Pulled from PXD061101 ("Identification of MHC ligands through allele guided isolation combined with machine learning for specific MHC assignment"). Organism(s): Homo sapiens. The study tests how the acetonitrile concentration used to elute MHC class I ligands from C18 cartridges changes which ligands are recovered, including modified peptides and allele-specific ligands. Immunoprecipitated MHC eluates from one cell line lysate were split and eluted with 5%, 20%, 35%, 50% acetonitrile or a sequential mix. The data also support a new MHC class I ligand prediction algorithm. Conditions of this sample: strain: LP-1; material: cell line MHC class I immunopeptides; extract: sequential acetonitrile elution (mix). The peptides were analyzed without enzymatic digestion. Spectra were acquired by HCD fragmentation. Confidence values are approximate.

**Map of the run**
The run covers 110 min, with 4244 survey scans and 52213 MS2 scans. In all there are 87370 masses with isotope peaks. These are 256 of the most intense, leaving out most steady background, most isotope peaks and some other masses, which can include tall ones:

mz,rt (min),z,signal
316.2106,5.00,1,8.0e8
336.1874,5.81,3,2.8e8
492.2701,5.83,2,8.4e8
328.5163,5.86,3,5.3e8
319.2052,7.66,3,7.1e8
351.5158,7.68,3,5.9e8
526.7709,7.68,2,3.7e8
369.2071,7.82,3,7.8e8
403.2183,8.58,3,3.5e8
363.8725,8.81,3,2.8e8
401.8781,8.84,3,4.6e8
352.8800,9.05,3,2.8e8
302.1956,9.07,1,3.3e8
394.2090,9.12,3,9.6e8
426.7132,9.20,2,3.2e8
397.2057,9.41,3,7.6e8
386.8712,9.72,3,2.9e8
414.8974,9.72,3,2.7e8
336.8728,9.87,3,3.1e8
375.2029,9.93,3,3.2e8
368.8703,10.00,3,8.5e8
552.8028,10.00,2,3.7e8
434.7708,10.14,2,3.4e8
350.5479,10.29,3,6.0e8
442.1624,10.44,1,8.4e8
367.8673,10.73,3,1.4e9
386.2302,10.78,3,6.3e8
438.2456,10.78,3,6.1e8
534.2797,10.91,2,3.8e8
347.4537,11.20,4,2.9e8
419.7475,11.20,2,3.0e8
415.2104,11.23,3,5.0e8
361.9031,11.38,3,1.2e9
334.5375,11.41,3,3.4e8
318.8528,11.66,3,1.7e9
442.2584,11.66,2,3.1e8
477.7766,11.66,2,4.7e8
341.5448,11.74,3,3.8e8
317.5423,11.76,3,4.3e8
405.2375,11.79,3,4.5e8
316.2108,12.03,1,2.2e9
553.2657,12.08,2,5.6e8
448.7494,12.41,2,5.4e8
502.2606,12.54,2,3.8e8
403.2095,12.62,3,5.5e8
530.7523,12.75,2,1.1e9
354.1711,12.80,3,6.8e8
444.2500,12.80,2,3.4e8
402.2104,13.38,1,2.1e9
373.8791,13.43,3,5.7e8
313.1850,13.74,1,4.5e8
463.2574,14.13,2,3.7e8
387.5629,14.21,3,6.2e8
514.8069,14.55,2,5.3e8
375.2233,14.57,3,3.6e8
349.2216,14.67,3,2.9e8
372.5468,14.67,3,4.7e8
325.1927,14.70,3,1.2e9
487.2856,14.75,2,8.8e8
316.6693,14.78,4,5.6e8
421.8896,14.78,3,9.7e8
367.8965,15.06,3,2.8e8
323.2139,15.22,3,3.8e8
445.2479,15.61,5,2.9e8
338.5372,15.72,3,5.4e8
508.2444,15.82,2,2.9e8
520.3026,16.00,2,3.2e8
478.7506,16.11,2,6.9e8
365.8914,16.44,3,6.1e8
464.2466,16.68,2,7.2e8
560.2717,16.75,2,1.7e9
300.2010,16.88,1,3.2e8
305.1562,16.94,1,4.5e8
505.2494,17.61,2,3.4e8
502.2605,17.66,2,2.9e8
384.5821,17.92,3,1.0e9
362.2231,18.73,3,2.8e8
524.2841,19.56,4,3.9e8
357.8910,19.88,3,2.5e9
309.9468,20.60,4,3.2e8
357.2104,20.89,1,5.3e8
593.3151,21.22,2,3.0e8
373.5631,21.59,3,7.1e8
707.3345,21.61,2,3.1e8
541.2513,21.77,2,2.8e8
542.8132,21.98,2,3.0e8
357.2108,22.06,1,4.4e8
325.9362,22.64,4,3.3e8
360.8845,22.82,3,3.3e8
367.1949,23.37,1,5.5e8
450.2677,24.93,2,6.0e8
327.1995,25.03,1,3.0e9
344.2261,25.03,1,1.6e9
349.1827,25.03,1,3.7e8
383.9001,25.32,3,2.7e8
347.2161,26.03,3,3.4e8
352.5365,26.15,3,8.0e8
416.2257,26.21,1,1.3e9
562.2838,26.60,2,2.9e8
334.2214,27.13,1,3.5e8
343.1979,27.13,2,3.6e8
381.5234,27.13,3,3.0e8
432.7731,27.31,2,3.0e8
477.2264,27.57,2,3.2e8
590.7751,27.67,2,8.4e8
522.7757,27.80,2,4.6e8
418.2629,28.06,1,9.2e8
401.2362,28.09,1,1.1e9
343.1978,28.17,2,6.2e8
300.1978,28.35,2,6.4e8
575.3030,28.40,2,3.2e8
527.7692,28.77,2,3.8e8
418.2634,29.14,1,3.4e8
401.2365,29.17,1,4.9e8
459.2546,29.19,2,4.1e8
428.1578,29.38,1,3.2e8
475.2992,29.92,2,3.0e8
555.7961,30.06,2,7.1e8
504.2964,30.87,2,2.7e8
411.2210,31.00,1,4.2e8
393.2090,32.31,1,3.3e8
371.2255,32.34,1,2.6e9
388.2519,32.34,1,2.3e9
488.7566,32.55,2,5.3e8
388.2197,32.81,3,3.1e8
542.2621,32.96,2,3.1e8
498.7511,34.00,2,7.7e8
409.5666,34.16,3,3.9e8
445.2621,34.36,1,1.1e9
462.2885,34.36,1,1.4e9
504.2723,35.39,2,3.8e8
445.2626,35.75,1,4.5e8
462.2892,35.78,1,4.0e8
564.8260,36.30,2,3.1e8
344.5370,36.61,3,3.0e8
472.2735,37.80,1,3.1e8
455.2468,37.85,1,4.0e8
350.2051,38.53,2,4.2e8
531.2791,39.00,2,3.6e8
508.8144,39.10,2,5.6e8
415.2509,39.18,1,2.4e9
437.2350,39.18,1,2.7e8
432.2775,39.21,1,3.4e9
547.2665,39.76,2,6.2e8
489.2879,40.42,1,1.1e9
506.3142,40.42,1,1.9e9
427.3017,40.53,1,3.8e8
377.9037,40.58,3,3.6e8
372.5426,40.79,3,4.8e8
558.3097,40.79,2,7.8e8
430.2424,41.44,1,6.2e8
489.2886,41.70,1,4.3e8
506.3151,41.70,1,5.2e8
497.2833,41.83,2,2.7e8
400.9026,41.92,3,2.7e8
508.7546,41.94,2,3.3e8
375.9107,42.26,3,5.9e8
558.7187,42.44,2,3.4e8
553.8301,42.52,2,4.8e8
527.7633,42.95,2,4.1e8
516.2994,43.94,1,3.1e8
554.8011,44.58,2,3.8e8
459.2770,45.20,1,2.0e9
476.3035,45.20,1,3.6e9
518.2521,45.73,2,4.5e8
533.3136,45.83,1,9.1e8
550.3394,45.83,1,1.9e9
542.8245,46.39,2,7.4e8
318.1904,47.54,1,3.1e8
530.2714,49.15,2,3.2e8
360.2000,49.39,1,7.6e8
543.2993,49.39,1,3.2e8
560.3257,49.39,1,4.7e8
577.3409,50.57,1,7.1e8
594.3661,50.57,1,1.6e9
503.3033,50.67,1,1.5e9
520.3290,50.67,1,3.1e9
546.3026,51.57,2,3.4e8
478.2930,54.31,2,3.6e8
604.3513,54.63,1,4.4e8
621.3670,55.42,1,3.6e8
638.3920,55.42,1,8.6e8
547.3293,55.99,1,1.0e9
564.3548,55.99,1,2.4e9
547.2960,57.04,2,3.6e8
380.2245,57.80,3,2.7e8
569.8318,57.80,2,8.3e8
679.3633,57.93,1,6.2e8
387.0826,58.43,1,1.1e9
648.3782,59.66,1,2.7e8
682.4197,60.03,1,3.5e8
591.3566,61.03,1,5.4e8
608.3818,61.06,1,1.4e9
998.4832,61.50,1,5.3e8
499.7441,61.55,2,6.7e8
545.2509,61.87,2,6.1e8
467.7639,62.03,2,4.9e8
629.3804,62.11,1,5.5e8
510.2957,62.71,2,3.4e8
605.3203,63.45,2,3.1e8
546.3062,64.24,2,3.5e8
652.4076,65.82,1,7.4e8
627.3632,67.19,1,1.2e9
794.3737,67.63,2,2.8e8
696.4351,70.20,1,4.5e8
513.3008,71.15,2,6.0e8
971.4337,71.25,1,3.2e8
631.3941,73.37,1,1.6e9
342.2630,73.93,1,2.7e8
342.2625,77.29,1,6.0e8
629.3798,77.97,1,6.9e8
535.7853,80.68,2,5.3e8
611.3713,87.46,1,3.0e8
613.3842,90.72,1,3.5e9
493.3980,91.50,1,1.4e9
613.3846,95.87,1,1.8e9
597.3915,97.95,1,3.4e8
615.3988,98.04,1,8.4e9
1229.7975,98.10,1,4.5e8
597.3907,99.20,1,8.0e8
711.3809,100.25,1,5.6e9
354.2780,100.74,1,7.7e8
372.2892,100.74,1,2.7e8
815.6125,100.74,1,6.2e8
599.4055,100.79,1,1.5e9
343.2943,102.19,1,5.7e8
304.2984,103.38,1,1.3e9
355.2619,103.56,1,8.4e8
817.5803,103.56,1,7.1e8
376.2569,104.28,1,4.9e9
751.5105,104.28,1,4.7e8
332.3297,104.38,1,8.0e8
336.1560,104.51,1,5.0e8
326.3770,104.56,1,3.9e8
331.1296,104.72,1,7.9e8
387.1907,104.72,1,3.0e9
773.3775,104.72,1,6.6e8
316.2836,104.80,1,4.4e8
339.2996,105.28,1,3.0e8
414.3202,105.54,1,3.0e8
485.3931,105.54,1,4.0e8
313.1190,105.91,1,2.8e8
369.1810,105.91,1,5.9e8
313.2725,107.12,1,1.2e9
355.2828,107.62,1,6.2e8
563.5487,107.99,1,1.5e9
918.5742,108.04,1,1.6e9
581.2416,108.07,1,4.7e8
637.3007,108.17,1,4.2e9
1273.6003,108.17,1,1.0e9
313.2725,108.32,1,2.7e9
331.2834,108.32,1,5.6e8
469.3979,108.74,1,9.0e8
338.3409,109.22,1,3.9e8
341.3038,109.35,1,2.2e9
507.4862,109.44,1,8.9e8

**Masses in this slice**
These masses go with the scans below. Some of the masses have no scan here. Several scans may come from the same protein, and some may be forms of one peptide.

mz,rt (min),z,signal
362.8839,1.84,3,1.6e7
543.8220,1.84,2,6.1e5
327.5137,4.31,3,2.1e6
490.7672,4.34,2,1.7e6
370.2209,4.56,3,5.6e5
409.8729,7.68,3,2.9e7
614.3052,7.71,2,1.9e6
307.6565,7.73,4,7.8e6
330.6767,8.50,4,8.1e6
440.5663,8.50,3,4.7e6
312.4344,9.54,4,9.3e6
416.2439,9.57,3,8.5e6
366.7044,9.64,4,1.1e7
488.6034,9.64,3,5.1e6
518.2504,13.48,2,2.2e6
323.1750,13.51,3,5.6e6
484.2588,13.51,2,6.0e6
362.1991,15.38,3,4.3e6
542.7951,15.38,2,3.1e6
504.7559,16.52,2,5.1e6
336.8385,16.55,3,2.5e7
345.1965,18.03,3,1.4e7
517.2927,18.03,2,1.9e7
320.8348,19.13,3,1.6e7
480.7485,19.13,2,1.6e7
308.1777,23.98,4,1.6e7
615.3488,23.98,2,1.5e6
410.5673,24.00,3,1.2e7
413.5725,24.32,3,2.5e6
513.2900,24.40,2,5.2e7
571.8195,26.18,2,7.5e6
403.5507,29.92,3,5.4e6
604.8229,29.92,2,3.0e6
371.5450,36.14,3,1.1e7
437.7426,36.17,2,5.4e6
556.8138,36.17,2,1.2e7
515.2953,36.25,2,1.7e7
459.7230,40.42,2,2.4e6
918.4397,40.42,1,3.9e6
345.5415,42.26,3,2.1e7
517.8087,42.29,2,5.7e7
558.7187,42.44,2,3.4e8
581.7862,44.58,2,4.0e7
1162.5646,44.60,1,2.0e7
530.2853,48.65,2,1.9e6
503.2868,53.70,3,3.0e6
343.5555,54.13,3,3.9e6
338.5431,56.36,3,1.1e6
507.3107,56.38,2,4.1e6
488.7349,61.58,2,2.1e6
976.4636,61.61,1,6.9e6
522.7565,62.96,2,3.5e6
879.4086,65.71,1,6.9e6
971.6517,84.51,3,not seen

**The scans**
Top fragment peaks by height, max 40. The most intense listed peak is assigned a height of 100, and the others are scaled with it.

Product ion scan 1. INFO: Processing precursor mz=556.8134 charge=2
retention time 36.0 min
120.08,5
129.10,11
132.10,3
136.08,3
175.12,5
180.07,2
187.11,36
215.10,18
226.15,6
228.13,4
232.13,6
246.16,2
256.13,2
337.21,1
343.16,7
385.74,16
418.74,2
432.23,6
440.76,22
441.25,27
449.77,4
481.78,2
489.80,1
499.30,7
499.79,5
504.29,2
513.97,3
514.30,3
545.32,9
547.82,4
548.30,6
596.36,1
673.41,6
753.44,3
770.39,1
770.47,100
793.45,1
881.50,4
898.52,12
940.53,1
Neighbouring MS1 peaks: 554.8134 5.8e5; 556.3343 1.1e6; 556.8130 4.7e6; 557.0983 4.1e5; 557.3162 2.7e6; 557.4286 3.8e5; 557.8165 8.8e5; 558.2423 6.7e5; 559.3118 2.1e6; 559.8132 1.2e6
Identified fragments: y1 = 175.12, y2 = 246.16, y3 = 432.23, y4 = 545.32, y5 = 673.41, y5++ = 337.21, y6 = 770.47, y6++ = 385.74, y7 = 898.52, y7++ = 449.77, y8++ = 499.30, b2 = 215.10, b3 = 343.16, y6-NH3 = 753.44, y7-NH3 = 881.50, y7-NH3++ = 441.25, a2 = 187.11, precursor-NH3++ = 548.30, int PK = 226.15, int VQ = 228.13, int PKLWA = 596.36
Proposed peptide: DVQPKLWAR, probability 99%
Protein: NADH dehydrogenase [ubiquinone] 1 alpha subcomplex subunit 2 (NDUFA2, O43678)

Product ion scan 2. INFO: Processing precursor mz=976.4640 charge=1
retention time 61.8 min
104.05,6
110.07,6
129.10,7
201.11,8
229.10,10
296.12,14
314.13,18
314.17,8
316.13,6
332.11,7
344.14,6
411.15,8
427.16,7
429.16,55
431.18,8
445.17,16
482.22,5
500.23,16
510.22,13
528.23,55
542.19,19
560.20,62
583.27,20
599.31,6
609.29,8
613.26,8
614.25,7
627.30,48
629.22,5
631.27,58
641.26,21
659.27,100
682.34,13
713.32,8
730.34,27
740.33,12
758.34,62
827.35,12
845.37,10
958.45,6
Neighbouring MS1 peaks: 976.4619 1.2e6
Identified fragments: b2 = 229.10, b3 = 316.13, b4 = 445.17, b5 = 560.20, b6 = 659.27, b7 = 758.34, b8 = 845.37, b4-H2O = 427.16, b5-H2O = 542.19, b6-H2O = 641.26, b7-H2O = 740.33, b8-H2O = 827.35, a2 = 201.11, a6 = 631.27, a7 = 730.34, precursor-H2O = 958.45, int PSE-H2O = 296.12, int PSE = 314.13, int DVV = 314.17, int SED = 332.11, int EDV = 344.14, int PSED = 429.16, int SEDV = 431.18, int PSEDV = 528.23, int PSEDVV = 627.30, M immonium = 104.05
Proposed peptide: MPSEDVVSL, probability 99%
Protein: Vacuolar protein sorting-associated protein 35 (VPS35, Q96QK1)

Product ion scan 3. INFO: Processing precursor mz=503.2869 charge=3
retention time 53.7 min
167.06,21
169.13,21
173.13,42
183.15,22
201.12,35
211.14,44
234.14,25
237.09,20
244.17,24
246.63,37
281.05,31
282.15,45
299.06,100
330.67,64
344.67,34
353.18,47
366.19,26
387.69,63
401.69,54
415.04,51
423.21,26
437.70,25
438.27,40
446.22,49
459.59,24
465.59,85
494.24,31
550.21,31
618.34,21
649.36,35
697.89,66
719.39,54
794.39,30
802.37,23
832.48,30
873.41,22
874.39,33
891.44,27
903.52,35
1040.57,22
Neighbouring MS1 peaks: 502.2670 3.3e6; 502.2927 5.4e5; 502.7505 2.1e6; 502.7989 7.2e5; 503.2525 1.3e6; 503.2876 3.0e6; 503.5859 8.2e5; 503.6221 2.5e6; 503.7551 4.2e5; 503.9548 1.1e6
Identified fragments: y2 = 234.14, y6 = 618.34, y7 = 719.39, y8 = 832.48, y9 = 903.52, y10 = 1040.57, y13++ = 649.36, y14++ = 697.89, y14+++ = 465.59, b2 = 211.14, a2 = 183.15
Proposed peptide: LPASVHALTGVDLSK, probability 99%
Protein: Flotillin-2 (FLOT2, Q14254)

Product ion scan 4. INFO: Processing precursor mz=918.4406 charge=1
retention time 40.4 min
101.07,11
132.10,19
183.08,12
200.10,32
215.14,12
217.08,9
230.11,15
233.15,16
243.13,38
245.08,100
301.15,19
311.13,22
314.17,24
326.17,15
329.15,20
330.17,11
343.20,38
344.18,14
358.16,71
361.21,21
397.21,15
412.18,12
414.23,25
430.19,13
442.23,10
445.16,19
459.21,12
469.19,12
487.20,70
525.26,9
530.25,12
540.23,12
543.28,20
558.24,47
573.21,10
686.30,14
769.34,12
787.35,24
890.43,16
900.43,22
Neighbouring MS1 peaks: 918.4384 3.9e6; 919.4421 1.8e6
Identified fragments: y1 = 132.10, y2 = 233.15, y3 = 361.21, b2 = 245.08, b3 = 358.16, b4 = 487.20, b5 = 558.24, b6 = 686.30, b7 = 787.35, y2-H2O = 215.14, y3-H2O = 343.20, y4-H2O = 414.23, y5-H2O = 543.28, b4-H2O = 469.19, b5-H2O = 540.23, b7-H2O = 769.34, a2 = 217.08, a3 = 330.17, a4 = 459.21, a5 = 530.25, precursor-H2O = 900.43, int AQ = 200.10, int QT = 230.11, int EI = 243.13, int AQT = 301.15, int EAQ-H2O = 311.13, int IEA = 314.17, int EAQ = 329.15, int EAQT = 430.19, int IEAQ = 442.23, Q immonium = 101.07
Proposed peptide: DEIEAQTL, probability 99%
Protein: Anion exchange protein 2 (SLC4A2, P04920)

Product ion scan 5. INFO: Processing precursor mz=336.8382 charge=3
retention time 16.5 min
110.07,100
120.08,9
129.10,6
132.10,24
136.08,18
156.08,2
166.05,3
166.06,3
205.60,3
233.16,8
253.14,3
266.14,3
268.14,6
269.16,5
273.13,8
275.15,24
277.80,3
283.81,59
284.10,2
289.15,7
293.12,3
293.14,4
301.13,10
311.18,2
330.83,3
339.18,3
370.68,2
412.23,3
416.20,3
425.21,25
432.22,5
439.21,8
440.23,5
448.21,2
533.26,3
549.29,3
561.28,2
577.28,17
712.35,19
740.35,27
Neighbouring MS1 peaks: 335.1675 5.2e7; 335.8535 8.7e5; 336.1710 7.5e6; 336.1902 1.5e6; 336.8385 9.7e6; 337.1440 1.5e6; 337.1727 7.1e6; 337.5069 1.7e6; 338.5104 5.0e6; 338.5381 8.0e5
Identified fragments: y1 = 132.10, y2 = 269.16, y3 = 432.22, b2 = 268.14, b3 = 339.18, b4 = 440.23, b5 = 577.28, b5++ = 289.15, b6 = 740.35, b6++ = 370.68, b7++ = 439.21, a3 = 311.18, a4 = 412.23, a5 = 549.29, a6 = 712.35, precursor-H2O+++ = 330.83, int HY-CO = 273.13, int HY = 301.13, H immonium = 110.07, Y immonium = 136.08
Proposed peptide: [Gln->pyro-Glu]-QRATHYHL, probability 99%
Protein: E3 ubiquitin-protein ligase RNF213 (RNF213, Q63HN8)

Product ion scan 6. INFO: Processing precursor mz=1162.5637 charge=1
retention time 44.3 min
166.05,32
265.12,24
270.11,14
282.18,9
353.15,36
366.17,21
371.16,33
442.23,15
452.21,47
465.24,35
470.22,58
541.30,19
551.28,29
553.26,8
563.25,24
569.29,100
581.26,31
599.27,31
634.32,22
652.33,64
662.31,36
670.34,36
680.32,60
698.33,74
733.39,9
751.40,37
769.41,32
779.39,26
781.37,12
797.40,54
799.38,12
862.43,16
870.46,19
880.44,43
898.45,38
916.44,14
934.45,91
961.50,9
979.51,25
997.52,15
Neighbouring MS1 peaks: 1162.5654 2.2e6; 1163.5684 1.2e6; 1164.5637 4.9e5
Identified fragments: y1 = 166.05, y2 = 265.12, y3 = 366.17, y4 = 465.24, y9 = 934.45, b6 = 599.27, b7 = 698.33, b8 = 797.40, b9 = 898.45, b10 = 997.52, y9-H2O = 916.44, b6-H2O = 581.26, b7-H2O = 680.32, b8-H2O = 779.39, b9-H2O = 880.44, b10-H2O = 979.51, a7 = 670.34, a8 = 769.41, a9 = 870.46, int PDG = 270.11, int PDGT = 371.16, int PDGTV = 470.22, int PDGTVV = 569.29
Proposed peptide: EVPDGTVVTVM[Oxidation], probability 99%
Protein: Runt-related transcription factor 2 (RUNX2, Q13950)

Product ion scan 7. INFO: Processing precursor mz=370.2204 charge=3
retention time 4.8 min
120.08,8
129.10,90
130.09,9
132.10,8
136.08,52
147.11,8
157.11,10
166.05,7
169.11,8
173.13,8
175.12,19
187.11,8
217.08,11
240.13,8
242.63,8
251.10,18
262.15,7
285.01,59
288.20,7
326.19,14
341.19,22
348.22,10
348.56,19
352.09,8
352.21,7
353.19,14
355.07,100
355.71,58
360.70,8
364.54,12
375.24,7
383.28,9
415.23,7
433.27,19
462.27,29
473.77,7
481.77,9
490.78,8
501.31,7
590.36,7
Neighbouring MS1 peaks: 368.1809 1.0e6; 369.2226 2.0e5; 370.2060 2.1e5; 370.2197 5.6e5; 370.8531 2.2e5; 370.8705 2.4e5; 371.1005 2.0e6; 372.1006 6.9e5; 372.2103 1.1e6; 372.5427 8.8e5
Identified fragments: y1 = 175.12, y2 = 262.15, y3 = 375.24, y4 = 462.27, y5 = 590.36, y8++ = 490.78, y1-H2O = 157.11, y8-H2O++ = 481.77, b2-NH3 = 240.13, b2-H2O++ = 120.08, precursor-NH3+++ = 364.54, Y immonium = 136.08
Proposed peptide: KQYVKSLSR, probability 99%
Protein: EEF1A lysine methyltransferase 2 (EEF1AKMT2, Q5JPI9)

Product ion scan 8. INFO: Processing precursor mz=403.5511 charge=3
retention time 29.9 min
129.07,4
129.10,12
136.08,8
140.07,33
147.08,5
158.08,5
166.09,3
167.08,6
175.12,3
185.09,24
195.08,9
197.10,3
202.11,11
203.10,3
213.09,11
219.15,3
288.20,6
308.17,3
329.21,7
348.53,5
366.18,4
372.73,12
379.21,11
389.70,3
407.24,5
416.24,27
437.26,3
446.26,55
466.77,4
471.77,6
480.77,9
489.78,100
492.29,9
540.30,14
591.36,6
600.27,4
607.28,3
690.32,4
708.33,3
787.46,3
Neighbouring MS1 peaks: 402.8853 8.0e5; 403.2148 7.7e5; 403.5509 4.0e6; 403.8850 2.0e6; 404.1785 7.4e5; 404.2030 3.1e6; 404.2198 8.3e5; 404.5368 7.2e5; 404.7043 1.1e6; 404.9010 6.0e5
Identified fragments: y1 = 166.09, y3 = 379.21, y4 = 492.29, y5 = 591.36, y8++ = 446.26, y9++ = 489.78, y10++ = 540.30, y7-NH3 = 787.46, y8-H2O++ = 437.26, y9-H2O++ = 480.77, b2-H2O = 213.09, b6-H2O = 600.27, a2 = 203.10
Proposed peptide: ETSSGRVLGRF, probability 99%
Protein: Peptidyl-glycine alpha-amidating monooxygenase (PAM, P19021)

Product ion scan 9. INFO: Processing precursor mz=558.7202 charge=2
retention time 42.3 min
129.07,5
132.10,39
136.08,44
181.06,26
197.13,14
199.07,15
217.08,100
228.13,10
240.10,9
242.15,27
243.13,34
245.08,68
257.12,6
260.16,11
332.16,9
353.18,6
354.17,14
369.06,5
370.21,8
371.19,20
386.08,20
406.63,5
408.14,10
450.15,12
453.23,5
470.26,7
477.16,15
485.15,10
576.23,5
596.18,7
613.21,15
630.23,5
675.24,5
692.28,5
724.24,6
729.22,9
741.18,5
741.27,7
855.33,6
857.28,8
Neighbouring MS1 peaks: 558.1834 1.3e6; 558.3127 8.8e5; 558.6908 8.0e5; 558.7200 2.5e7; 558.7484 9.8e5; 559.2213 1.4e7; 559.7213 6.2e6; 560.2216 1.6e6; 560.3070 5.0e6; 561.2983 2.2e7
Identified fragments: -
Proposed peptide: no reliable match

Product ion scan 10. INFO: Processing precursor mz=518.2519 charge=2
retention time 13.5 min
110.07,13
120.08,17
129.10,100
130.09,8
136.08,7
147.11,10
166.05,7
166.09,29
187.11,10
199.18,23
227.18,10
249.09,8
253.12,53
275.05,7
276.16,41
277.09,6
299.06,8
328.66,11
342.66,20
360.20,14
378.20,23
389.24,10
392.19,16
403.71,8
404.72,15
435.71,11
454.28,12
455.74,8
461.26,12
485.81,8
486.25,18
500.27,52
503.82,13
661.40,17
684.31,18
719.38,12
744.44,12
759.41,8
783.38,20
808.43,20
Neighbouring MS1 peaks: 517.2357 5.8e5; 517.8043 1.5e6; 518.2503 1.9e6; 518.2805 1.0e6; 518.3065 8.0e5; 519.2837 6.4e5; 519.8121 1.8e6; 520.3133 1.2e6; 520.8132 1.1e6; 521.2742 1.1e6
Identified fragments: y1 = 166.09, y2 = 253.12, y7 = 759.41, b2 = 277.09, b6 = 684.31, b6++ = 342.66, b7 = 783.38, b7++ = 392.19, b8++ = 435.71, b7-CH4SO = 719.38, a2 = 249.09, precursor-CH4SO++ = 486.25, H immonium = 110.07, F immonium = 120.08
Proposed peptide: M[Oxidation]EAKHAVSF, probability 99%
Protein: Peptidyl-glycine alpha-amidating monooxygenase (PAM, P19021)

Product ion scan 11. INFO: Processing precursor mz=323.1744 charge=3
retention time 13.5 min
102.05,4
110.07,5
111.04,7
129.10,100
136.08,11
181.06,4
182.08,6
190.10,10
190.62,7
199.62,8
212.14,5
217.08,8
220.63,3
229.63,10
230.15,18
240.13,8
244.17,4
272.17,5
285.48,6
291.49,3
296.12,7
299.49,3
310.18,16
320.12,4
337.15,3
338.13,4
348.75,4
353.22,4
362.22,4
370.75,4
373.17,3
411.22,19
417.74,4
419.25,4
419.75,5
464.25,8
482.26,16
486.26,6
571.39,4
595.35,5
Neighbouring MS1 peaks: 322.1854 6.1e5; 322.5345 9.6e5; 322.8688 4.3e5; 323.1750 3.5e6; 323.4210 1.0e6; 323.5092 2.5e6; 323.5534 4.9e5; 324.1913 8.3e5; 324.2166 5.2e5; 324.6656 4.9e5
Identified fragments: y1 = 182.08, y2 = 310.18, y3 = 411.22, y4 = 482.26, y5 = 595.35, y6++ = 362.22, b3 = 373.17, b4 = 486.26, y4-H2O = 464.25, y6-H2O++ = 353.22, y7-H2O++ = 417.74, a2 = 217.08, E immonium = 102.05, Y immonium = 136.08
Proposed peptide: DEKIATKY, probability 99%
Protein: DNA polymerase alpha catalytic subunit (POLA1, P09884)

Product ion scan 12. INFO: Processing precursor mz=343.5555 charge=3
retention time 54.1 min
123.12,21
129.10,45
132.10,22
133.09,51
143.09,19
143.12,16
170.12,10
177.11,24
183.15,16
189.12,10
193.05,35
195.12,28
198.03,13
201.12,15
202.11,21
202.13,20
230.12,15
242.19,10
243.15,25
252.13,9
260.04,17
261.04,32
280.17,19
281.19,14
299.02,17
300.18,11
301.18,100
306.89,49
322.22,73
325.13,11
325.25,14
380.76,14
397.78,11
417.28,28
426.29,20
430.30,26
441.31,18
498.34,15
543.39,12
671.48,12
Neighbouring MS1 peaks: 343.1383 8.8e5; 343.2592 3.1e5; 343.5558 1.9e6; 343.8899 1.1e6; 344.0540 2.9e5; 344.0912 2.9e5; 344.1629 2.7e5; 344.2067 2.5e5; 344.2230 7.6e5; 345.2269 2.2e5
Identified fragments: y1 = 132.10, y2 = 189.12, y4 = 430.30, y5 = 543.39, y6 = 671.48, y8++ = 441.31, b5++ = 300.18, precursor-CH4SO+++ = 322.22
Proposed peptide: M[Oxidation]PIKLKIGL, probability 90%
Protein: Protein strawberry notch homolog 1 (SBNO1, A3KN83)

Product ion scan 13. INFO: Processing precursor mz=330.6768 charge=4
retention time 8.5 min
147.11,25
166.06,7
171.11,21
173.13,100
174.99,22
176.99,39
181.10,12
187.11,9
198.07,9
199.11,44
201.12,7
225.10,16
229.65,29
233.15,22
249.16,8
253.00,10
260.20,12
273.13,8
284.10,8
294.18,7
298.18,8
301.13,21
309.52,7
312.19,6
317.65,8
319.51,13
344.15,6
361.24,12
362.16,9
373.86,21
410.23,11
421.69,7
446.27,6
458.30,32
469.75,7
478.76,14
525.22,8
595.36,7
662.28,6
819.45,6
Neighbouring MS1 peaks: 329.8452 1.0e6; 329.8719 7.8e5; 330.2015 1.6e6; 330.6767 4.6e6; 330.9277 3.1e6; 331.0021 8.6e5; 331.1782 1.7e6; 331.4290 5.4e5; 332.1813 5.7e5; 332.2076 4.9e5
Identified fragments: y1 = 147.11, y2 = 260.20, y3 = 361.24, y4 = 458.30, y4++ = 229.65, y5 = 595.36, y5++ = 298.18, y7 = 819.45, y7++ = 410.23, y8++ = 478.76, y8+++ = 319.51, y9+++ = 373.86, b2 = 201.12, y8-H2O++ = 469.75, a2 = 173.13, int PT-CO = 171.11, int PT-H2O = 181.10, int PT = 199.11, int HS = 225.10, int YH-CO = 273.13, int PTL-H2O = 294.18, int YH = 301.13, int PTL = 312.19, int HSH-H2O = 344.15, int HSH = 362.16, int YHSH = 525.22
Proposed peptide: SIYHSHHPTLK, probability 99%
Protein: Dynamin-like GTPase OPA1, mitochondrial (OPA1, O60313)

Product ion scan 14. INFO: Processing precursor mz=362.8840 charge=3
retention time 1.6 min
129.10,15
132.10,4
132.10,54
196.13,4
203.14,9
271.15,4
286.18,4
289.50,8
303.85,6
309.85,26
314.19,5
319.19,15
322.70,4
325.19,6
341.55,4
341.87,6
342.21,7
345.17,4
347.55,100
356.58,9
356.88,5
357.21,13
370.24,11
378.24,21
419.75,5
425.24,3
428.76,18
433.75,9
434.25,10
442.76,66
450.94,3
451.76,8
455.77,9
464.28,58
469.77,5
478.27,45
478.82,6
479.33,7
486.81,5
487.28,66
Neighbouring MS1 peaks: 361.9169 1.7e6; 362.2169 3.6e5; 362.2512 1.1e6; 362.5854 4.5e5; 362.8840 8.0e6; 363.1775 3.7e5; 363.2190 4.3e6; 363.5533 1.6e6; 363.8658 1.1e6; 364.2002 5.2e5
Identified fragments: y1 = 132.10, y2 = 203.14, b2 = 271.15, b5++ = 314.19, b6++ = 378.24, b7++ = 442.76, b8++ = 478.27, b7-H2O++ = 433.75, b7-NH3++ = 434.25, b8-NH3++ = 469.77, precursor-H2O+++ = 356.88, precursor-NH3+++ = 357.21
Proposed peptide: NRSLRKEAL, probability 90%; alternatively ARRKDKEAI, probability 5%
Protein: Inactive hydroxysteroid dehydrogenase-like protein 1 (HSDL1, Q3SXM5)

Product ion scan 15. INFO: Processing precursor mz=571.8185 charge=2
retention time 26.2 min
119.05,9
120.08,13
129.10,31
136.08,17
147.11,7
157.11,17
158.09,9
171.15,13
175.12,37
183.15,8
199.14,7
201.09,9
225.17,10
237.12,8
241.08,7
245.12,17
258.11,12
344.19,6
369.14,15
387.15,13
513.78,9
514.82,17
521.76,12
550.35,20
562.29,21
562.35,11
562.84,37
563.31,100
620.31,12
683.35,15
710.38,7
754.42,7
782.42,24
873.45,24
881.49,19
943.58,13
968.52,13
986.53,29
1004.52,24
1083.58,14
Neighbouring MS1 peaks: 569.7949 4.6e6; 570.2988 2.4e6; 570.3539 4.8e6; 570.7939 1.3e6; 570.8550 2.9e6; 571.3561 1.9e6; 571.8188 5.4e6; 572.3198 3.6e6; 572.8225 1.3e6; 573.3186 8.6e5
Identified fragments: y1 = 175.12, y6 = 710.38, y7 = 873.45, y8 = 986.53, b5 = 683.35, b6 = 782.42, b7 = 881.49, b8 = 968.52, y1-H2O = 157.11, y1-NH3 = 158.09, y2-NH3 = 245.12, y3-NH3 = 344.19, a6 = 754.42, precursor-NH3++ = 563.31, int VV-CO = 171.15, int VV = 199.14, Y immonium = 136.08
Proposed peptide: RIYSYVVSR, probability 99%
Protein: FAS-associated factor 2 (FAF2, Q96CS3)

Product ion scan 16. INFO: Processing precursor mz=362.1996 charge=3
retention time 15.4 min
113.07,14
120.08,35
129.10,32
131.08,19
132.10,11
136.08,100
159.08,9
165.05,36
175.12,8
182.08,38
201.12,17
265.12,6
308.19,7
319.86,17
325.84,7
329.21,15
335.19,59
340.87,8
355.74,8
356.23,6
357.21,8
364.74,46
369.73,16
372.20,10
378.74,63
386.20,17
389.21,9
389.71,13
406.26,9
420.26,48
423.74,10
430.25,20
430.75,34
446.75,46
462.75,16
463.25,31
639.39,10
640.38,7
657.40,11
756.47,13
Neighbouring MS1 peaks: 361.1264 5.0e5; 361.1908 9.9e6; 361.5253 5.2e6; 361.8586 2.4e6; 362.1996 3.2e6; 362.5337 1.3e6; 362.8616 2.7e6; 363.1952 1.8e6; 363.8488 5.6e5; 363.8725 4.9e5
Identified fragments: y1 = 182.08, b6 = 657.40, b6++ = 329.21, b7 = 756.47, b7++ = 378.74, y2-CH4SO = 265.12, b6-H2O = 639.39, b6-NH3 = 640.38, b7-H2O++ = 369.73, precursor-CH4SO+++ = 340.87, Y immonium = 136.08
Proposed peptide: KLRASTVM[Oxidation]Y, probability 90%
Protein: B-cell lymphoma/leukemia 10 (BCL10, O95999)

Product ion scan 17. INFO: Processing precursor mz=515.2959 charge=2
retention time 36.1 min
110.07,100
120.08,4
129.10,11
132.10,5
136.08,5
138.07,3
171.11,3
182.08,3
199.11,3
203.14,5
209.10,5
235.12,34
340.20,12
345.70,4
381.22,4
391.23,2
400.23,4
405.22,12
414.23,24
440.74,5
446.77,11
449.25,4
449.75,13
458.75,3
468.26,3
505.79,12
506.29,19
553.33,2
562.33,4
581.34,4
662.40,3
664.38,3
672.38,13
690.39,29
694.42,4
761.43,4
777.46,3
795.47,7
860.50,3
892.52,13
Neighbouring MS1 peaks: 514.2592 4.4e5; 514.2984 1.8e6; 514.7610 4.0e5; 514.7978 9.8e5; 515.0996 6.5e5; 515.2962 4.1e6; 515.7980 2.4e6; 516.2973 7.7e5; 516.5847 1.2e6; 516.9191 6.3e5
Identified fragments: y1 = 132.10, y2 = 203.14, y3 = 340.20, y4 = 468.26, y5 = 581.34, y6 = 694.42, y7 = 795.47, y8 = 892.52, y8++ = 446.77, b2 = 235.12, b4 = 449.25, b5 = 562.33, b6 = 690.39, b6++ = 345.70, b7++ = 414.23, b8++ = 449.75, y7-H2O = 777.46, b6-H2O = 672.38, b7-H2O++ = 405.22, b8-H2O++ = 440.74, a6 = 662.40, precursor-H2O++ = 506.29, int PT-CO = 171.11, int PT = 199.11, int HA = 209.10, int PTLLQ = 553.33, H immonium = 110.07
Proposed peptide: HPTLLQHAL, probability 99%
Protein: GATOR1 complex protein NPRL3 (NPRL3, Q12980)

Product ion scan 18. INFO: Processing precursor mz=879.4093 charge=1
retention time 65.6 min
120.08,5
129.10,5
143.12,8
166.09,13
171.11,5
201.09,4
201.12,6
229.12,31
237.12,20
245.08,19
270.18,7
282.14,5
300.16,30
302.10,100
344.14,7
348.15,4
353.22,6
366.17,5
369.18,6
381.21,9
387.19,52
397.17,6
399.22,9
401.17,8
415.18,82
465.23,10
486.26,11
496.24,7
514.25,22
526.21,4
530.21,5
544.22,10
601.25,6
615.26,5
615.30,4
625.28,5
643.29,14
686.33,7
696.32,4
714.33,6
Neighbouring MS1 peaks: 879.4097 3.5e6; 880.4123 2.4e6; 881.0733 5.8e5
Identified fragments: y1 = 166.09, y2 = 237.12, y3 = 366.17, y4 = 465.23, b2 = 245.08, b3 = 302.10, b4 = 415.18, b5 = 514.25, b6 = 643.29, b7 = 714.33, y3-H2O = 348.15, b4-H2O = 397.17, b5-H2O = 496.24, b6-H2O = 625.28, b7-H2O = 696.32, a4 = 387.19, a5 = 486.26, a7 = 686.33, int GI-CO = 143.12, int GI = 171.11, int EA = 201.09, int VE-CO = 201.12, int VE = 229.12, int GIV = 270.18, int EGI-H2O = 282.14, int EGI = 300.16, int EGIV = 399.22, F immonium = 120.08
Proposed peptide: DEGIVEAF, probability 98%
Protein: Carbohydrate deacetylase (YDJC, A8MPS7)

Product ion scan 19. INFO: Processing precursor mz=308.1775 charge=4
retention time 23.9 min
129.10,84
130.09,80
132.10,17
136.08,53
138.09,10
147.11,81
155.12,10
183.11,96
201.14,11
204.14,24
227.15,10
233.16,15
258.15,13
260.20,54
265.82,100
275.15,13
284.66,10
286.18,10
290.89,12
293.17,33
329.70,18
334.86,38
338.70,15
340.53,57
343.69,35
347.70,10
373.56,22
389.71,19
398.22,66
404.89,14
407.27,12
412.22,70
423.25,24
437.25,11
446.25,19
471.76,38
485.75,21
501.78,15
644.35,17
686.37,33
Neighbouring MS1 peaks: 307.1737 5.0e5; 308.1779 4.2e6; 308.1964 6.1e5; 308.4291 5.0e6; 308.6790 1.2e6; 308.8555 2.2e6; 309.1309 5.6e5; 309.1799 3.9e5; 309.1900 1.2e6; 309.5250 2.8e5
Identified fragments: y1 = 147.11, y2 = 260.20, y3 = 407.27, y3++ = 204.14, y6+++ = 286.18, y7+++ = 340.53, y8+++ = 373.56, b5 = 686.37, b5++ = 343.69, b6++ = 412.22, b6+++ = 275.15, b7++ = 485.75, y1-H2O = 129.10, y1-NH3 = 130.09, y7-NH3++ = 501.78, a2 = 183.11, Y immonium = 136.08
Proposed peptide: [Gln->pyro-Glu]-QVYRRHFLK, probability 99%
Protein: Dynamin-like GTPase OPA1, mitochondrial (OPA1, O60313)

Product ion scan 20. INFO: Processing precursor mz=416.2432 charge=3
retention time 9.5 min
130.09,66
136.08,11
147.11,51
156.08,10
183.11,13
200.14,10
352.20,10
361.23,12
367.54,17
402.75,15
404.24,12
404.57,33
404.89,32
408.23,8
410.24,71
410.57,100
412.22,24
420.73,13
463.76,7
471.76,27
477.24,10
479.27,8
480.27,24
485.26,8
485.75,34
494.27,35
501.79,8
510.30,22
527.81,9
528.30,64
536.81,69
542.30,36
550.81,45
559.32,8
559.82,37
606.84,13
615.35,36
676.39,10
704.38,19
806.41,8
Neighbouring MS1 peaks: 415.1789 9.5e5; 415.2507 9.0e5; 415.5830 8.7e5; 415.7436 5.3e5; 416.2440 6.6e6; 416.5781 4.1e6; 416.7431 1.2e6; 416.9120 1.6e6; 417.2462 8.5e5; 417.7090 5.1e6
Compared with scan 19, the neutral mass is about 17.03 Da heavier. Shared peaks include that scan's y1. Moved by the same mass, divided by the ion's charge: that scan's b5++ to 352.20, b6++ to 420.73, b7++ to 494.27.
Identified fragments: y1 = 147.11, y7++ = 510.30, b5++ = 352.20, b6++ = 420.73, b7++ = 494.27, b8++ = 550.81, y1-NH3 = 130.09, y7-NH3++ = 501.79, b6-NH3++ = 412.22, b7-H2O++ = 485.26, b7-NH3++ = 485.75, b8-NH3++ = 542.30, a2 = 200.14, precursor-H2O+++ = 410.24, precursor-NH3+++ = 410.57, Y immonium = 136.08
Proposed peptide: QVYRRHFLK, probability 99%
Protein: Dynamin-like GTPase OPA1, mitochondrial (OPA1, O60313)

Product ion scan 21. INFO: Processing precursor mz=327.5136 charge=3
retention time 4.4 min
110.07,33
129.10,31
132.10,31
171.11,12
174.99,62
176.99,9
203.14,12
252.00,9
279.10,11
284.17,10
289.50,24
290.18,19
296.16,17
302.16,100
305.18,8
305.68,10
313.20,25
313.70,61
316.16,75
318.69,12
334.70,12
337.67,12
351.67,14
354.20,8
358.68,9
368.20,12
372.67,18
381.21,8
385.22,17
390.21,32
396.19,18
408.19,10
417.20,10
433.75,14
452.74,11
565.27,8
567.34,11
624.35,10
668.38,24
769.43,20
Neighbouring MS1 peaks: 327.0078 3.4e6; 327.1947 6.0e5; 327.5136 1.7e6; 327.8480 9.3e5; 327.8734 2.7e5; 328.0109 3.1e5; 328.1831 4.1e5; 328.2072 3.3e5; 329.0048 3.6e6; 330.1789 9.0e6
Identified fragments: y1 = 132.10, y2 = 203.14, y5 = 567.34, y5++ = 284.17, y6 = 668.38, y6++ = 334.70, y7 = 769.43, y7++ = 385.22, y8++ = 433.75, y8+++ = 289.50, H immonium = 110.07
Proposed peptide: NPTTARHAL, probability 99%
Protein: UDP-N-acetylhexosamine pyrophosphorylase (UAP1, Q16222)

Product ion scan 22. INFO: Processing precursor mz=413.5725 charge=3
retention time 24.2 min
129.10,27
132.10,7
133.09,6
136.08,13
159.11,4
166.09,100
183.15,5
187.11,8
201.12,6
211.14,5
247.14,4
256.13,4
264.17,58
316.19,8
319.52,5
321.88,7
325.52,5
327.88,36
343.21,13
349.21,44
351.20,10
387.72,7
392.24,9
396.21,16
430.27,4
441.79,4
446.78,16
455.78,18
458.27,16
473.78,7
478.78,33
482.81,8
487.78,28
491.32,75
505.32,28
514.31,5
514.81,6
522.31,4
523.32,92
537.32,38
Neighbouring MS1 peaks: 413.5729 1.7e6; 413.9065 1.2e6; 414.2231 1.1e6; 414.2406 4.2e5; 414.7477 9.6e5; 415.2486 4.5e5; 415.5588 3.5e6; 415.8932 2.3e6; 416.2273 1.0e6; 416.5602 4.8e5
Identified fragments: y1 = 166.09, b3 = 343.21, b6++ = 387.72, b8++ = 487.78, b9++ = 537.32, y2-H2O = 247.14, b8-H2O++ = 478.78, precursor-CH4SO+++ = 392.24
Proposed peptide: RVSKM[Oxidation]RLSVF, probability 90%
Protein: E3 ubiquitin-protein ligase RNF213 (RNF213, Q63HN8)

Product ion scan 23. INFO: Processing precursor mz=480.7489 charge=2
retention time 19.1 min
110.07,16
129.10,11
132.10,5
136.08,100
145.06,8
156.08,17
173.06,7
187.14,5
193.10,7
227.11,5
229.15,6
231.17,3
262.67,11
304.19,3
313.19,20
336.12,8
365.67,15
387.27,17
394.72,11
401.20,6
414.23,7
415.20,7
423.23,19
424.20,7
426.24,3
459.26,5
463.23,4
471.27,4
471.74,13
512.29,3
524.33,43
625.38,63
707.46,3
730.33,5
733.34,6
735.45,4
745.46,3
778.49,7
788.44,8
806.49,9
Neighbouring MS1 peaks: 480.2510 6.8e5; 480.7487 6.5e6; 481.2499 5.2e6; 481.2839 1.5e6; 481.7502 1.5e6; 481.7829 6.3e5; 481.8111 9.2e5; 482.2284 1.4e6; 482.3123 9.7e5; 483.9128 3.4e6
Identified fragments: y1 = 132.10, y2 = 231.17, y3 = 387.27, y4 = 524.33, y4++ = 262.67, y5 = 625.38, y5++ = 313.19, y6 = 788.44, y6++ = 394.72, y7++ = 423.23, b2 = 173.06, b3 = 336.12, b6 = 730.33, b6++ = 365.67, b7++ = 415.20, y5-H2O++ = 304.19, y7-H2O++ = 414.23, a2 = 145.06, precursor-H2O++ = 471.74, H immonium = 110.07, Y immonium = 136.08
Proposed peptide: DGYTHRVL, probability 99%
Protein: Kremen protein 1 (KREMEN1, Q96MU8)

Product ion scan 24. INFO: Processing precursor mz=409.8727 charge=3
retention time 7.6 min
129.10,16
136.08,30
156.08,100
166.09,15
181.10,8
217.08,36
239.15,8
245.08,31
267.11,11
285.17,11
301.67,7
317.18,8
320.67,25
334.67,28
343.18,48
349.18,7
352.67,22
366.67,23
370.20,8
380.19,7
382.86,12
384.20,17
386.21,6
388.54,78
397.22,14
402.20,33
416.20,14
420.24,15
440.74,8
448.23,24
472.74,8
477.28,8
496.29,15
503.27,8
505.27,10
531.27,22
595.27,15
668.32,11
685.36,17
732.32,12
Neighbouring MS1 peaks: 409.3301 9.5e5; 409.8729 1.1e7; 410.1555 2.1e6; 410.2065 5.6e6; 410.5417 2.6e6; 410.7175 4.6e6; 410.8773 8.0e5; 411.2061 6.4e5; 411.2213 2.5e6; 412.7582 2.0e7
Identified fragments: y1 = 156.08, y3 = 397.22, y4 = 496.29, y5++ = 317.18, b2 = 285.17, b3 = 448.23, b4 = 595.27, b5 = 732.32, b5++ = 366.67, b6++ = 416.20, b7++ = 472.74, y2-NH3 = 267.11, y3-NH3 = 380.19, b4-CH4SO = 531.27, b5-CH4SO = 668.32, a3 = 420.24, precursor-CH4SO+++ = 388.54, Y immonium = 136.08
Proposed peptide: RQYM[Oxidation]HVLQH, probability 99%
Protein: Protein FAM216A (FAM216A, Q8WUB2)

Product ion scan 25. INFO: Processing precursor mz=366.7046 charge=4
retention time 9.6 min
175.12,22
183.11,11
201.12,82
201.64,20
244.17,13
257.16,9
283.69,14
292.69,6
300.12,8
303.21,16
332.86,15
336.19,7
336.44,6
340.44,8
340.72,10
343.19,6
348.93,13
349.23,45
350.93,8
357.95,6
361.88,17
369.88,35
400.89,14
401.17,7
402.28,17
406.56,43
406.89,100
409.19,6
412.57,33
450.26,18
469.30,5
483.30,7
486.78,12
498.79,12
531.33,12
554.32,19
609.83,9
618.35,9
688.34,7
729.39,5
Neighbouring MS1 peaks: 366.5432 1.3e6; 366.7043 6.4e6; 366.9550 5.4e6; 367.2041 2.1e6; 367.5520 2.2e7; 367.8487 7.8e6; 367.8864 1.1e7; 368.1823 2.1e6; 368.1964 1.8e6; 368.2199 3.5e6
Identified fragments: y1 = 175.12, y2 = 303.21, y3 = 402.28, y3++ = 201.64, y4 = 531.33, y8++ = 554.32, y8+++ = 369.88, y9++ = 618.35, y9+++ = 412.57, y10+++ = 450.26, y4-H2O++ = 257.16, y9-NH3++ = 609.83, a2 = 201.12
Proposed peptide: DLQYREKEVKR, probability 99%
Protein: E3 ubiquitin-protein ligase RNF213 (RNF213, Q63HN8)

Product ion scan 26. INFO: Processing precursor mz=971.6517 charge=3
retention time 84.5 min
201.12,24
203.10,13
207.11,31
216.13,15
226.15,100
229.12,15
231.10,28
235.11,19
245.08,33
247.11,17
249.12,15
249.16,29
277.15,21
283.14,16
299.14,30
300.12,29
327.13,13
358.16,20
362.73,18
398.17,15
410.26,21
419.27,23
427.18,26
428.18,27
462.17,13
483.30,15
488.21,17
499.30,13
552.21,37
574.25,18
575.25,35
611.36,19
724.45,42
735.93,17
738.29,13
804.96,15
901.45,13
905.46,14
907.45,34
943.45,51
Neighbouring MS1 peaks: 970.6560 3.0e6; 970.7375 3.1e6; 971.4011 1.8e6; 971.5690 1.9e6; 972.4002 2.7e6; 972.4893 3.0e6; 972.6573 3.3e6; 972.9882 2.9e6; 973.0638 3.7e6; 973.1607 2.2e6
Identified fragments: -
Proposed peptide: no peptide assigned

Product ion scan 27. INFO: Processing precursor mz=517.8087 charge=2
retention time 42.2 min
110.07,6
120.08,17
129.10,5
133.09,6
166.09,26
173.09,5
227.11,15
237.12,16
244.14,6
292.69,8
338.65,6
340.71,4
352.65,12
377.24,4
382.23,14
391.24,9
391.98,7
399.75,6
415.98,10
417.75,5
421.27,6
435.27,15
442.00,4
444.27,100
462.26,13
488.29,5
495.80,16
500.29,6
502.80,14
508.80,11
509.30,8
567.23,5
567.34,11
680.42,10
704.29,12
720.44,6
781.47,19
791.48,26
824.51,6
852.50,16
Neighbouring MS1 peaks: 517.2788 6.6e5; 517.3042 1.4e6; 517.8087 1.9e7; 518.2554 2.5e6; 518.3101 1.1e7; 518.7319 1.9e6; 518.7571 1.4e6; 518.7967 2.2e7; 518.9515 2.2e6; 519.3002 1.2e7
Identified fragments: y1 = 166.09, y2 = 237.12, y6 = 720.44, y7 = 791.48, b2 = 244.14, b5++ = 292.69, b7++ = 399.75, b8++ = 435.27, b2-NH3 = 227.11, b5-NH3 = 567.34, b6-NH3 = 680.42, b6-NH3++ = 340.71, b7-NH3 = 781.47, b7-NH3++ = 391.24, b8-NH3 = 852.50, precursor-H2O++ = 508.80, precursor-NH3++ = 509.30, int TA = 173.09, F immonium = 120.08
Proposed peptide: SRALRLTAF, probability 99%
Protein: Integrin alpha-L (ITGAL, P20701)

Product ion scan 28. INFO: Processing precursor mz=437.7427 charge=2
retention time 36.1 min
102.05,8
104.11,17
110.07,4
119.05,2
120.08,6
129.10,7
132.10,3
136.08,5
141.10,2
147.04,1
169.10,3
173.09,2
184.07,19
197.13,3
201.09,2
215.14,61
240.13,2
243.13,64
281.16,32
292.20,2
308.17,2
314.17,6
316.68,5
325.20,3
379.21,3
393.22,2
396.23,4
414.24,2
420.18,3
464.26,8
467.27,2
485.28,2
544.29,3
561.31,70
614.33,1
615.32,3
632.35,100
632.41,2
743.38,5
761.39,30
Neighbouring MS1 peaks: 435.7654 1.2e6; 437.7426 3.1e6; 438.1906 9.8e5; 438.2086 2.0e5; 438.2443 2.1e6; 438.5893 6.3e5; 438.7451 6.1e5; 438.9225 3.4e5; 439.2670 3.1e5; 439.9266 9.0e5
Identified fragments: y3 = 393.22, y4 = 464.26, y5 = 561.31, y5++ = 281.16, y6 = 632.35, y6++ = 316.68, y7 = 761.39, b2 = 243.13, b3 = 314.17, y5-NH3 = 544.29, y6-NH3 = 615.32, y7-H2O = 743.38, a2 = 215.14, int AP-CO = 141.10, int AP = 169.10, int EA-CO = 173.09, int EA = 201.09, int APA = 240.13, int PAR = 325.20, int APAR = 396.23, E immonium = 102.05, F immonium = 120.08
Proposed peptide: LEAPARAF, probability 99%
Protein: Carbohydrate deacetylase (YDJC, A8MPS7)

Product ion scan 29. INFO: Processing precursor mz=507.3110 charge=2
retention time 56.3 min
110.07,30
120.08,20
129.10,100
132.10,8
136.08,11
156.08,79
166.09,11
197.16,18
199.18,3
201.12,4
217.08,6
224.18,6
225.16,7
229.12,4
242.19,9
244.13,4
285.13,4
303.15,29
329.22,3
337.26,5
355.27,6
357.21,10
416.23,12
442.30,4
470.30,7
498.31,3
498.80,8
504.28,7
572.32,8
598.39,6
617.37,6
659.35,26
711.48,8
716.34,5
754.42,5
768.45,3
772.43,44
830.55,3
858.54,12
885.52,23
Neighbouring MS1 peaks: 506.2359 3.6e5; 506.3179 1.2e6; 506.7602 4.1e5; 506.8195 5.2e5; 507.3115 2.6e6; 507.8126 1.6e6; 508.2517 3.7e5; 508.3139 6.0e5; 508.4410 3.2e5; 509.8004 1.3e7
Identified fragments: y1 = 156.08, y2 = 303.15, y3 = 416.23, y5 = 572.32, y6 = 659.35, y7 = 772.43, y8 = 885.52, b2 = 242.19, b3 = 355.27, b4 = 442.30, b6 = 598.39, b7 = 711.48, b8 = 858.54, y2-H2O = 285.13, y7-H2O = 754.42, b2-H2O = 224.18, b2-NH3 = 225.16, b3-H2O = 337.26, a8 = 830.55, precursor-H2O++ = 498.31, precursor-NH3++ = 498.80, int LS = 201.12, int SGV = 244.13, int LSGV = 357.21, H immonium = 110.07, F immonium = 120.08
Proposed peptide: KLLSGVLFH, probability 99%
Protein: Mannosyl-oligosaccharide 1,2-alpha-mannosidase IA (MAN1A1, P33908)

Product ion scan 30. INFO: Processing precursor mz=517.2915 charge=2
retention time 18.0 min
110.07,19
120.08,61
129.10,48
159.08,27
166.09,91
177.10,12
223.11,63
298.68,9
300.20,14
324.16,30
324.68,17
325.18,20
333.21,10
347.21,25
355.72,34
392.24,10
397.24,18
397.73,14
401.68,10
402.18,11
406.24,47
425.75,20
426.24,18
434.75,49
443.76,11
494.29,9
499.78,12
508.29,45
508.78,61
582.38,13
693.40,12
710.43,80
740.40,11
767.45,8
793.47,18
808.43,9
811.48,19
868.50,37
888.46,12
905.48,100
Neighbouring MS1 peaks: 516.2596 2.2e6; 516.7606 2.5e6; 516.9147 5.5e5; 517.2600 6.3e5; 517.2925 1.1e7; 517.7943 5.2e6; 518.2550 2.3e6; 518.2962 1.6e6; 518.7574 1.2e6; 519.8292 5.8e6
Identified fragments: y1 = 166.09, y2 = 223.11, y3 = 324.16, y7 = 808.43, y8 = 905.48, b6 = 710.43, b6++ = 355.72, b7 = 811.48, b7++ = 406.24, b8 = 868.50, b8++ = 434.75, y8-NH3 = 888.46, b6-NH3 = 693.40, b6-NH3++ = 347.21, b7-H2O = 793.47, b7-H2O++ = 397.24, b7-NH3++ = 397.73, b8-H2O++ = 425.75, b8-NH3++ = 426.24, precursor-H2O++ = 508.29, precursor-NH3++ = 508.78, int TG = 159.08, F immonium = 120.08
Proposed peptide: KPRSLQTGF, probability 99%
Protein: RNA-binding protein 38 (RBM38, Q9H0Z9)

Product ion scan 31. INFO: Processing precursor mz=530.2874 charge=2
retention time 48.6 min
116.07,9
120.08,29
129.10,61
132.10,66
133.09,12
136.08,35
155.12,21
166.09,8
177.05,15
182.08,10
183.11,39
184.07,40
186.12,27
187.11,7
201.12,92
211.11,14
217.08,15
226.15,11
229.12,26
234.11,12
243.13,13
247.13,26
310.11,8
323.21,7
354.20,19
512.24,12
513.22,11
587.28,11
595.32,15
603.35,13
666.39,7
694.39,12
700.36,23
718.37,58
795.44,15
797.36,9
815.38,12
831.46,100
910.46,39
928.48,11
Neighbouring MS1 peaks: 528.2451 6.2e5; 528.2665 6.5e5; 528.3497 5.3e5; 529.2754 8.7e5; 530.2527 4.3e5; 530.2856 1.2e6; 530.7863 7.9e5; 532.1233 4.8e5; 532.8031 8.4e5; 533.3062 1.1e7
Identified fragments: y1 = 132.10, y2 = 247.13, y5 = 603.35, y6 = 718.37, y7 = 831.46, b2 = 229.12, b8 = 928.48, y6-H2O = 700.36, b2-H2O = 211.11, b5-H2O = 595.32, b6-H2O = 694.39, b7-H2O = 795.44, b8-H2O = 910.46, a2 = 201.12, int TD = 217.08
Proposed peptide: EVIDRVTDL, probability 99%
Protein: XK-related protein 9 (XKR9, Q5GH70)

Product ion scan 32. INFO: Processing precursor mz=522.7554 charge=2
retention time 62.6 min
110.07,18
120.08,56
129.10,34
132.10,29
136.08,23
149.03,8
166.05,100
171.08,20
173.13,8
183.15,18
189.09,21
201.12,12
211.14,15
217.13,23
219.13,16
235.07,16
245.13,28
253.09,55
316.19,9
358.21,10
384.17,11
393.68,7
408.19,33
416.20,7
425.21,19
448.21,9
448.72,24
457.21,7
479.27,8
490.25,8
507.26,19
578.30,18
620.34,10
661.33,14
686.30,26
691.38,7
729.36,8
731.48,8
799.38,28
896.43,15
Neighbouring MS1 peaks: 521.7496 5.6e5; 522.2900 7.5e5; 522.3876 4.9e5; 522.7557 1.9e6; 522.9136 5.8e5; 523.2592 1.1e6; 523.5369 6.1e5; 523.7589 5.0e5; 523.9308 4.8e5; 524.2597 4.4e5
Identified fragments: y1 = 166.05, y2 = 253.09, b2 = 211.14, b3 = 358.21, b5 = 620.34, b6 = 691.38, y2-CH4SO = 189.09, y2-H2O = 235.07, a2 = 183.15, int PFY = 408.19, int PFYV = 507.26, int PFYVA = 578.30, F immonium = 120.08, Y immonium = 136.08
Proposed peptide: IPFYVATSM[Oxidation], probability 95%
Protein: Inactive hydroxysteroid dehydrogenase-like protein 1 (HSDL1, Q3SXM5)

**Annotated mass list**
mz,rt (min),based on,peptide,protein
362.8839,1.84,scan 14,NRSLRKEAL,HSDL1
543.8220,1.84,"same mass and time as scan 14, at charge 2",NRSLRKEAL,HSDL1
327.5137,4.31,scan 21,NPTTARHAL,UAP1
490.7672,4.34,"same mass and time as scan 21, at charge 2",NPTTARHAL,UAP1
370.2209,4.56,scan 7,KQYVKSLSR,EEF1AKMT2
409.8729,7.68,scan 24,RQYM[Oxidation]HVLQH,FAM216A
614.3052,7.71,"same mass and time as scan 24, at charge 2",RQYM[Oxidation]HVLQH,FAM216A
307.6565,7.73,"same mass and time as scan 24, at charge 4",RQYM[Oxidation]HVLQH,FAM216A
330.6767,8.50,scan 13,SIYHSHHPTLK,OPA1
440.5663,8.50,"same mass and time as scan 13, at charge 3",SIYHSHHPTLK,OPA1
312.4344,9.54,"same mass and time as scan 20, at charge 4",QVYRRHFLK,OPA1
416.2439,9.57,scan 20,QVYRRHFLK,OPA1
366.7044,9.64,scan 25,DLQYREKEVKR,RNF213
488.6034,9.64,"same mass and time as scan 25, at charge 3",DLQYREKEVKR,RNF213
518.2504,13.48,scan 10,M[Oxidation]EAKHAVSF,PAM
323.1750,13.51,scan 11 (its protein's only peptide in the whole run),DEKIATKY,POLA1 (rests on one peptide)
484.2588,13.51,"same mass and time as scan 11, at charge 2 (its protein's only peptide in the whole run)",DEKIATKY,POLA1 (rests on one peptide)
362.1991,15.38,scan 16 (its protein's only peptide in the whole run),KLRASTVM[Oxidation]Y,BCL10 (rests on one peptide)
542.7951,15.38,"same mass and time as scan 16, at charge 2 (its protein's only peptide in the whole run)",KLRASTVM[Oxidation]Y,BCL10 (rests on one peptide)
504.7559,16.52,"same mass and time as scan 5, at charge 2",[Gln->pyro-Glu]-QRATHYHL,RNF213
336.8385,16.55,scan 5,[Gln->pyro-Glu]-QRATHYHL,RNF213
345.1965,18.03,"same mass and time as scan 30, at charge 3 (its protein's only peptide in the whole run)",KPRSLQTGF,RBM38 (rests on one peptide)
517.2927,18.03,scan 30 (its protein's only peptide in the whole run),KPRSLQTGF,RBM38 (rests on one peptide)
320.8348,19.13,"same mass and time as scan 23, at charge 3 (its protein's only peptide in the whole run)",DGYTHRVL,KREMEN1 (rests on one peptide)
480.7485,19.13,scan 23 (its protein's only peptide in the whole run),DGYTHRVL,KREMEN1 (rests on one peptide)
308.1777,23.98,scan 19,[Gln->pyro-Glu]-QVYRRHFLK,OPA1
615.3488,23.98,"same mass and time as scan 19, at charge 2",[Gln->pyro-Glu]-QVYRRHFLK,OPA1
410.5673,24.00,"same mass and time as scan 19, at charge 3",[Gln->pyro-Glu]-QVYRRHFLK,OPA1
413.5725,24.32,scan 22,RVSKM[Oxidation]RLSVF,RNF213
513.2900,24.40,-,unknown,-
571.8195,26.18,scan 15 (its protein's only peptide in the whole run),RIYSYVVSR,FAF2 (rests on one peptide)
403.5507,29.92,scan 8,ETSSGRVLGRF,PAM
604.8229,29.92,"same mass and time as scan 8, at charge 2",ETSSGRVLGRF,PAM
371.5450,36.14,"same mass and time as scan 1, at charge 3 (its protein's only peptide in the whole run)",DVQPKLWAR,NDUFA2 (rests on one peptide)
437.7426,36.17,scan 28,LEAPARAF,YDJC
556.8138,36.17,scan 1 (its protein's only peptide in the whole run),DVQPKLWAR,NDUFA2 (rests on one peptide)
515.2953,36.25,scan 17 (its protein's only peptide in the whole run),HPTLLQHAL,NPRL3 (rests on one peptide)
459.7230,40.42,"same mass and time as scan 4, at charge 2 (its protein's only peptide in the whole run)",DEIEAQTL,SLC4A2 (rests on one peptide)
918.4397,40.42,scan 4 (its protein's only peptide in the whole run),DEIEAQTL,SLC4A2 (rests on one peptide)
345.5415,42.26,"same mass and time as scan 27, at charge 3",SRALRLTAF,ITGAL
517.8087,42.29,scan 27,SRALRLTAF,ITGAL
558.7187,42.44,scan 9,unknown,-
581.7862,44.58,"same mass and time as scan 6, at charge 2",EVPDGTVVTVM[Oxidation],RUNX2
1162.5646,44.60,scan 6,EVPDGTVVTVM[Oxidation],RUNX2
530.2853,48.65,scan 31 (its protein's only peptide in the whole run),EVIDRVTDL,XKR9 (rests on one peptide)
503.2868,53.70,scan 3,LPASVHALTGVDLSK,FLOT2
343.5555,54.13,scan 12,M[Oxidation]PIKLKIGL,SBNO1
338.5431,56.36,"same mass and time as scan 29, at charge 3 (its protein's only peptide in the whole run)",KLLSGVLFH,MAN1A1 (rests on one peptide)
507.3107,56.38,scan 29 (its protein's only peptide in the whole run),KLLSGVLFH,MAN1A1 (rests on one peptide)
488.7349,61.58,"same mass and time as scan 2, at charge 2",MPSEDVVSL,VPS35
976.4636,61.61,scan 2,MPSEDVVSL,VPS35
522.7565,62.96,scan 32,IPFYVATSM[Oxidation],HSDL1
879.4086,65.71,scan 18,DEGIVEAF,YDJC
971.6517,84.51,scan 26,unknown,-

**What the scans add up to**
- Scans 5, 22 and 25: 3 peptides of E3 ubiquitin-protein ligase RNF213 (RNF213, Q63HN8). These scans cover residues 578-588, 1206-1213 and 3580-3589 of its 5207 residues.
- Scans 8 and 10: 2 peptides of Peptidyl-glycine alpha-amidating monooxygenase (PAM, P19021). These scans cover residues 318-326 and 903-913 of its 973 residues.
- Scans 13, 19 and 20: 2 peptides of Dynamin-like GTPase OPA1, mitochondrial (OPA1, O60313). These scans cover residues 39-49 and 839-847 of its 960 residues.
- Scans 14 and 32: 2 peptides of Inactive hydroxysteroid dehydrogenase-like protein 1 (HSDL1, Q3SXM5). These scans cover residues 247-255 and 318-326 of its 330 residues.
- Scans 18 and 28: 2 peptides of Carbohydrate deacetylase (YDJC, A8MPS7). These scans cover residues 22-29 and 173-180 of its 323 residues.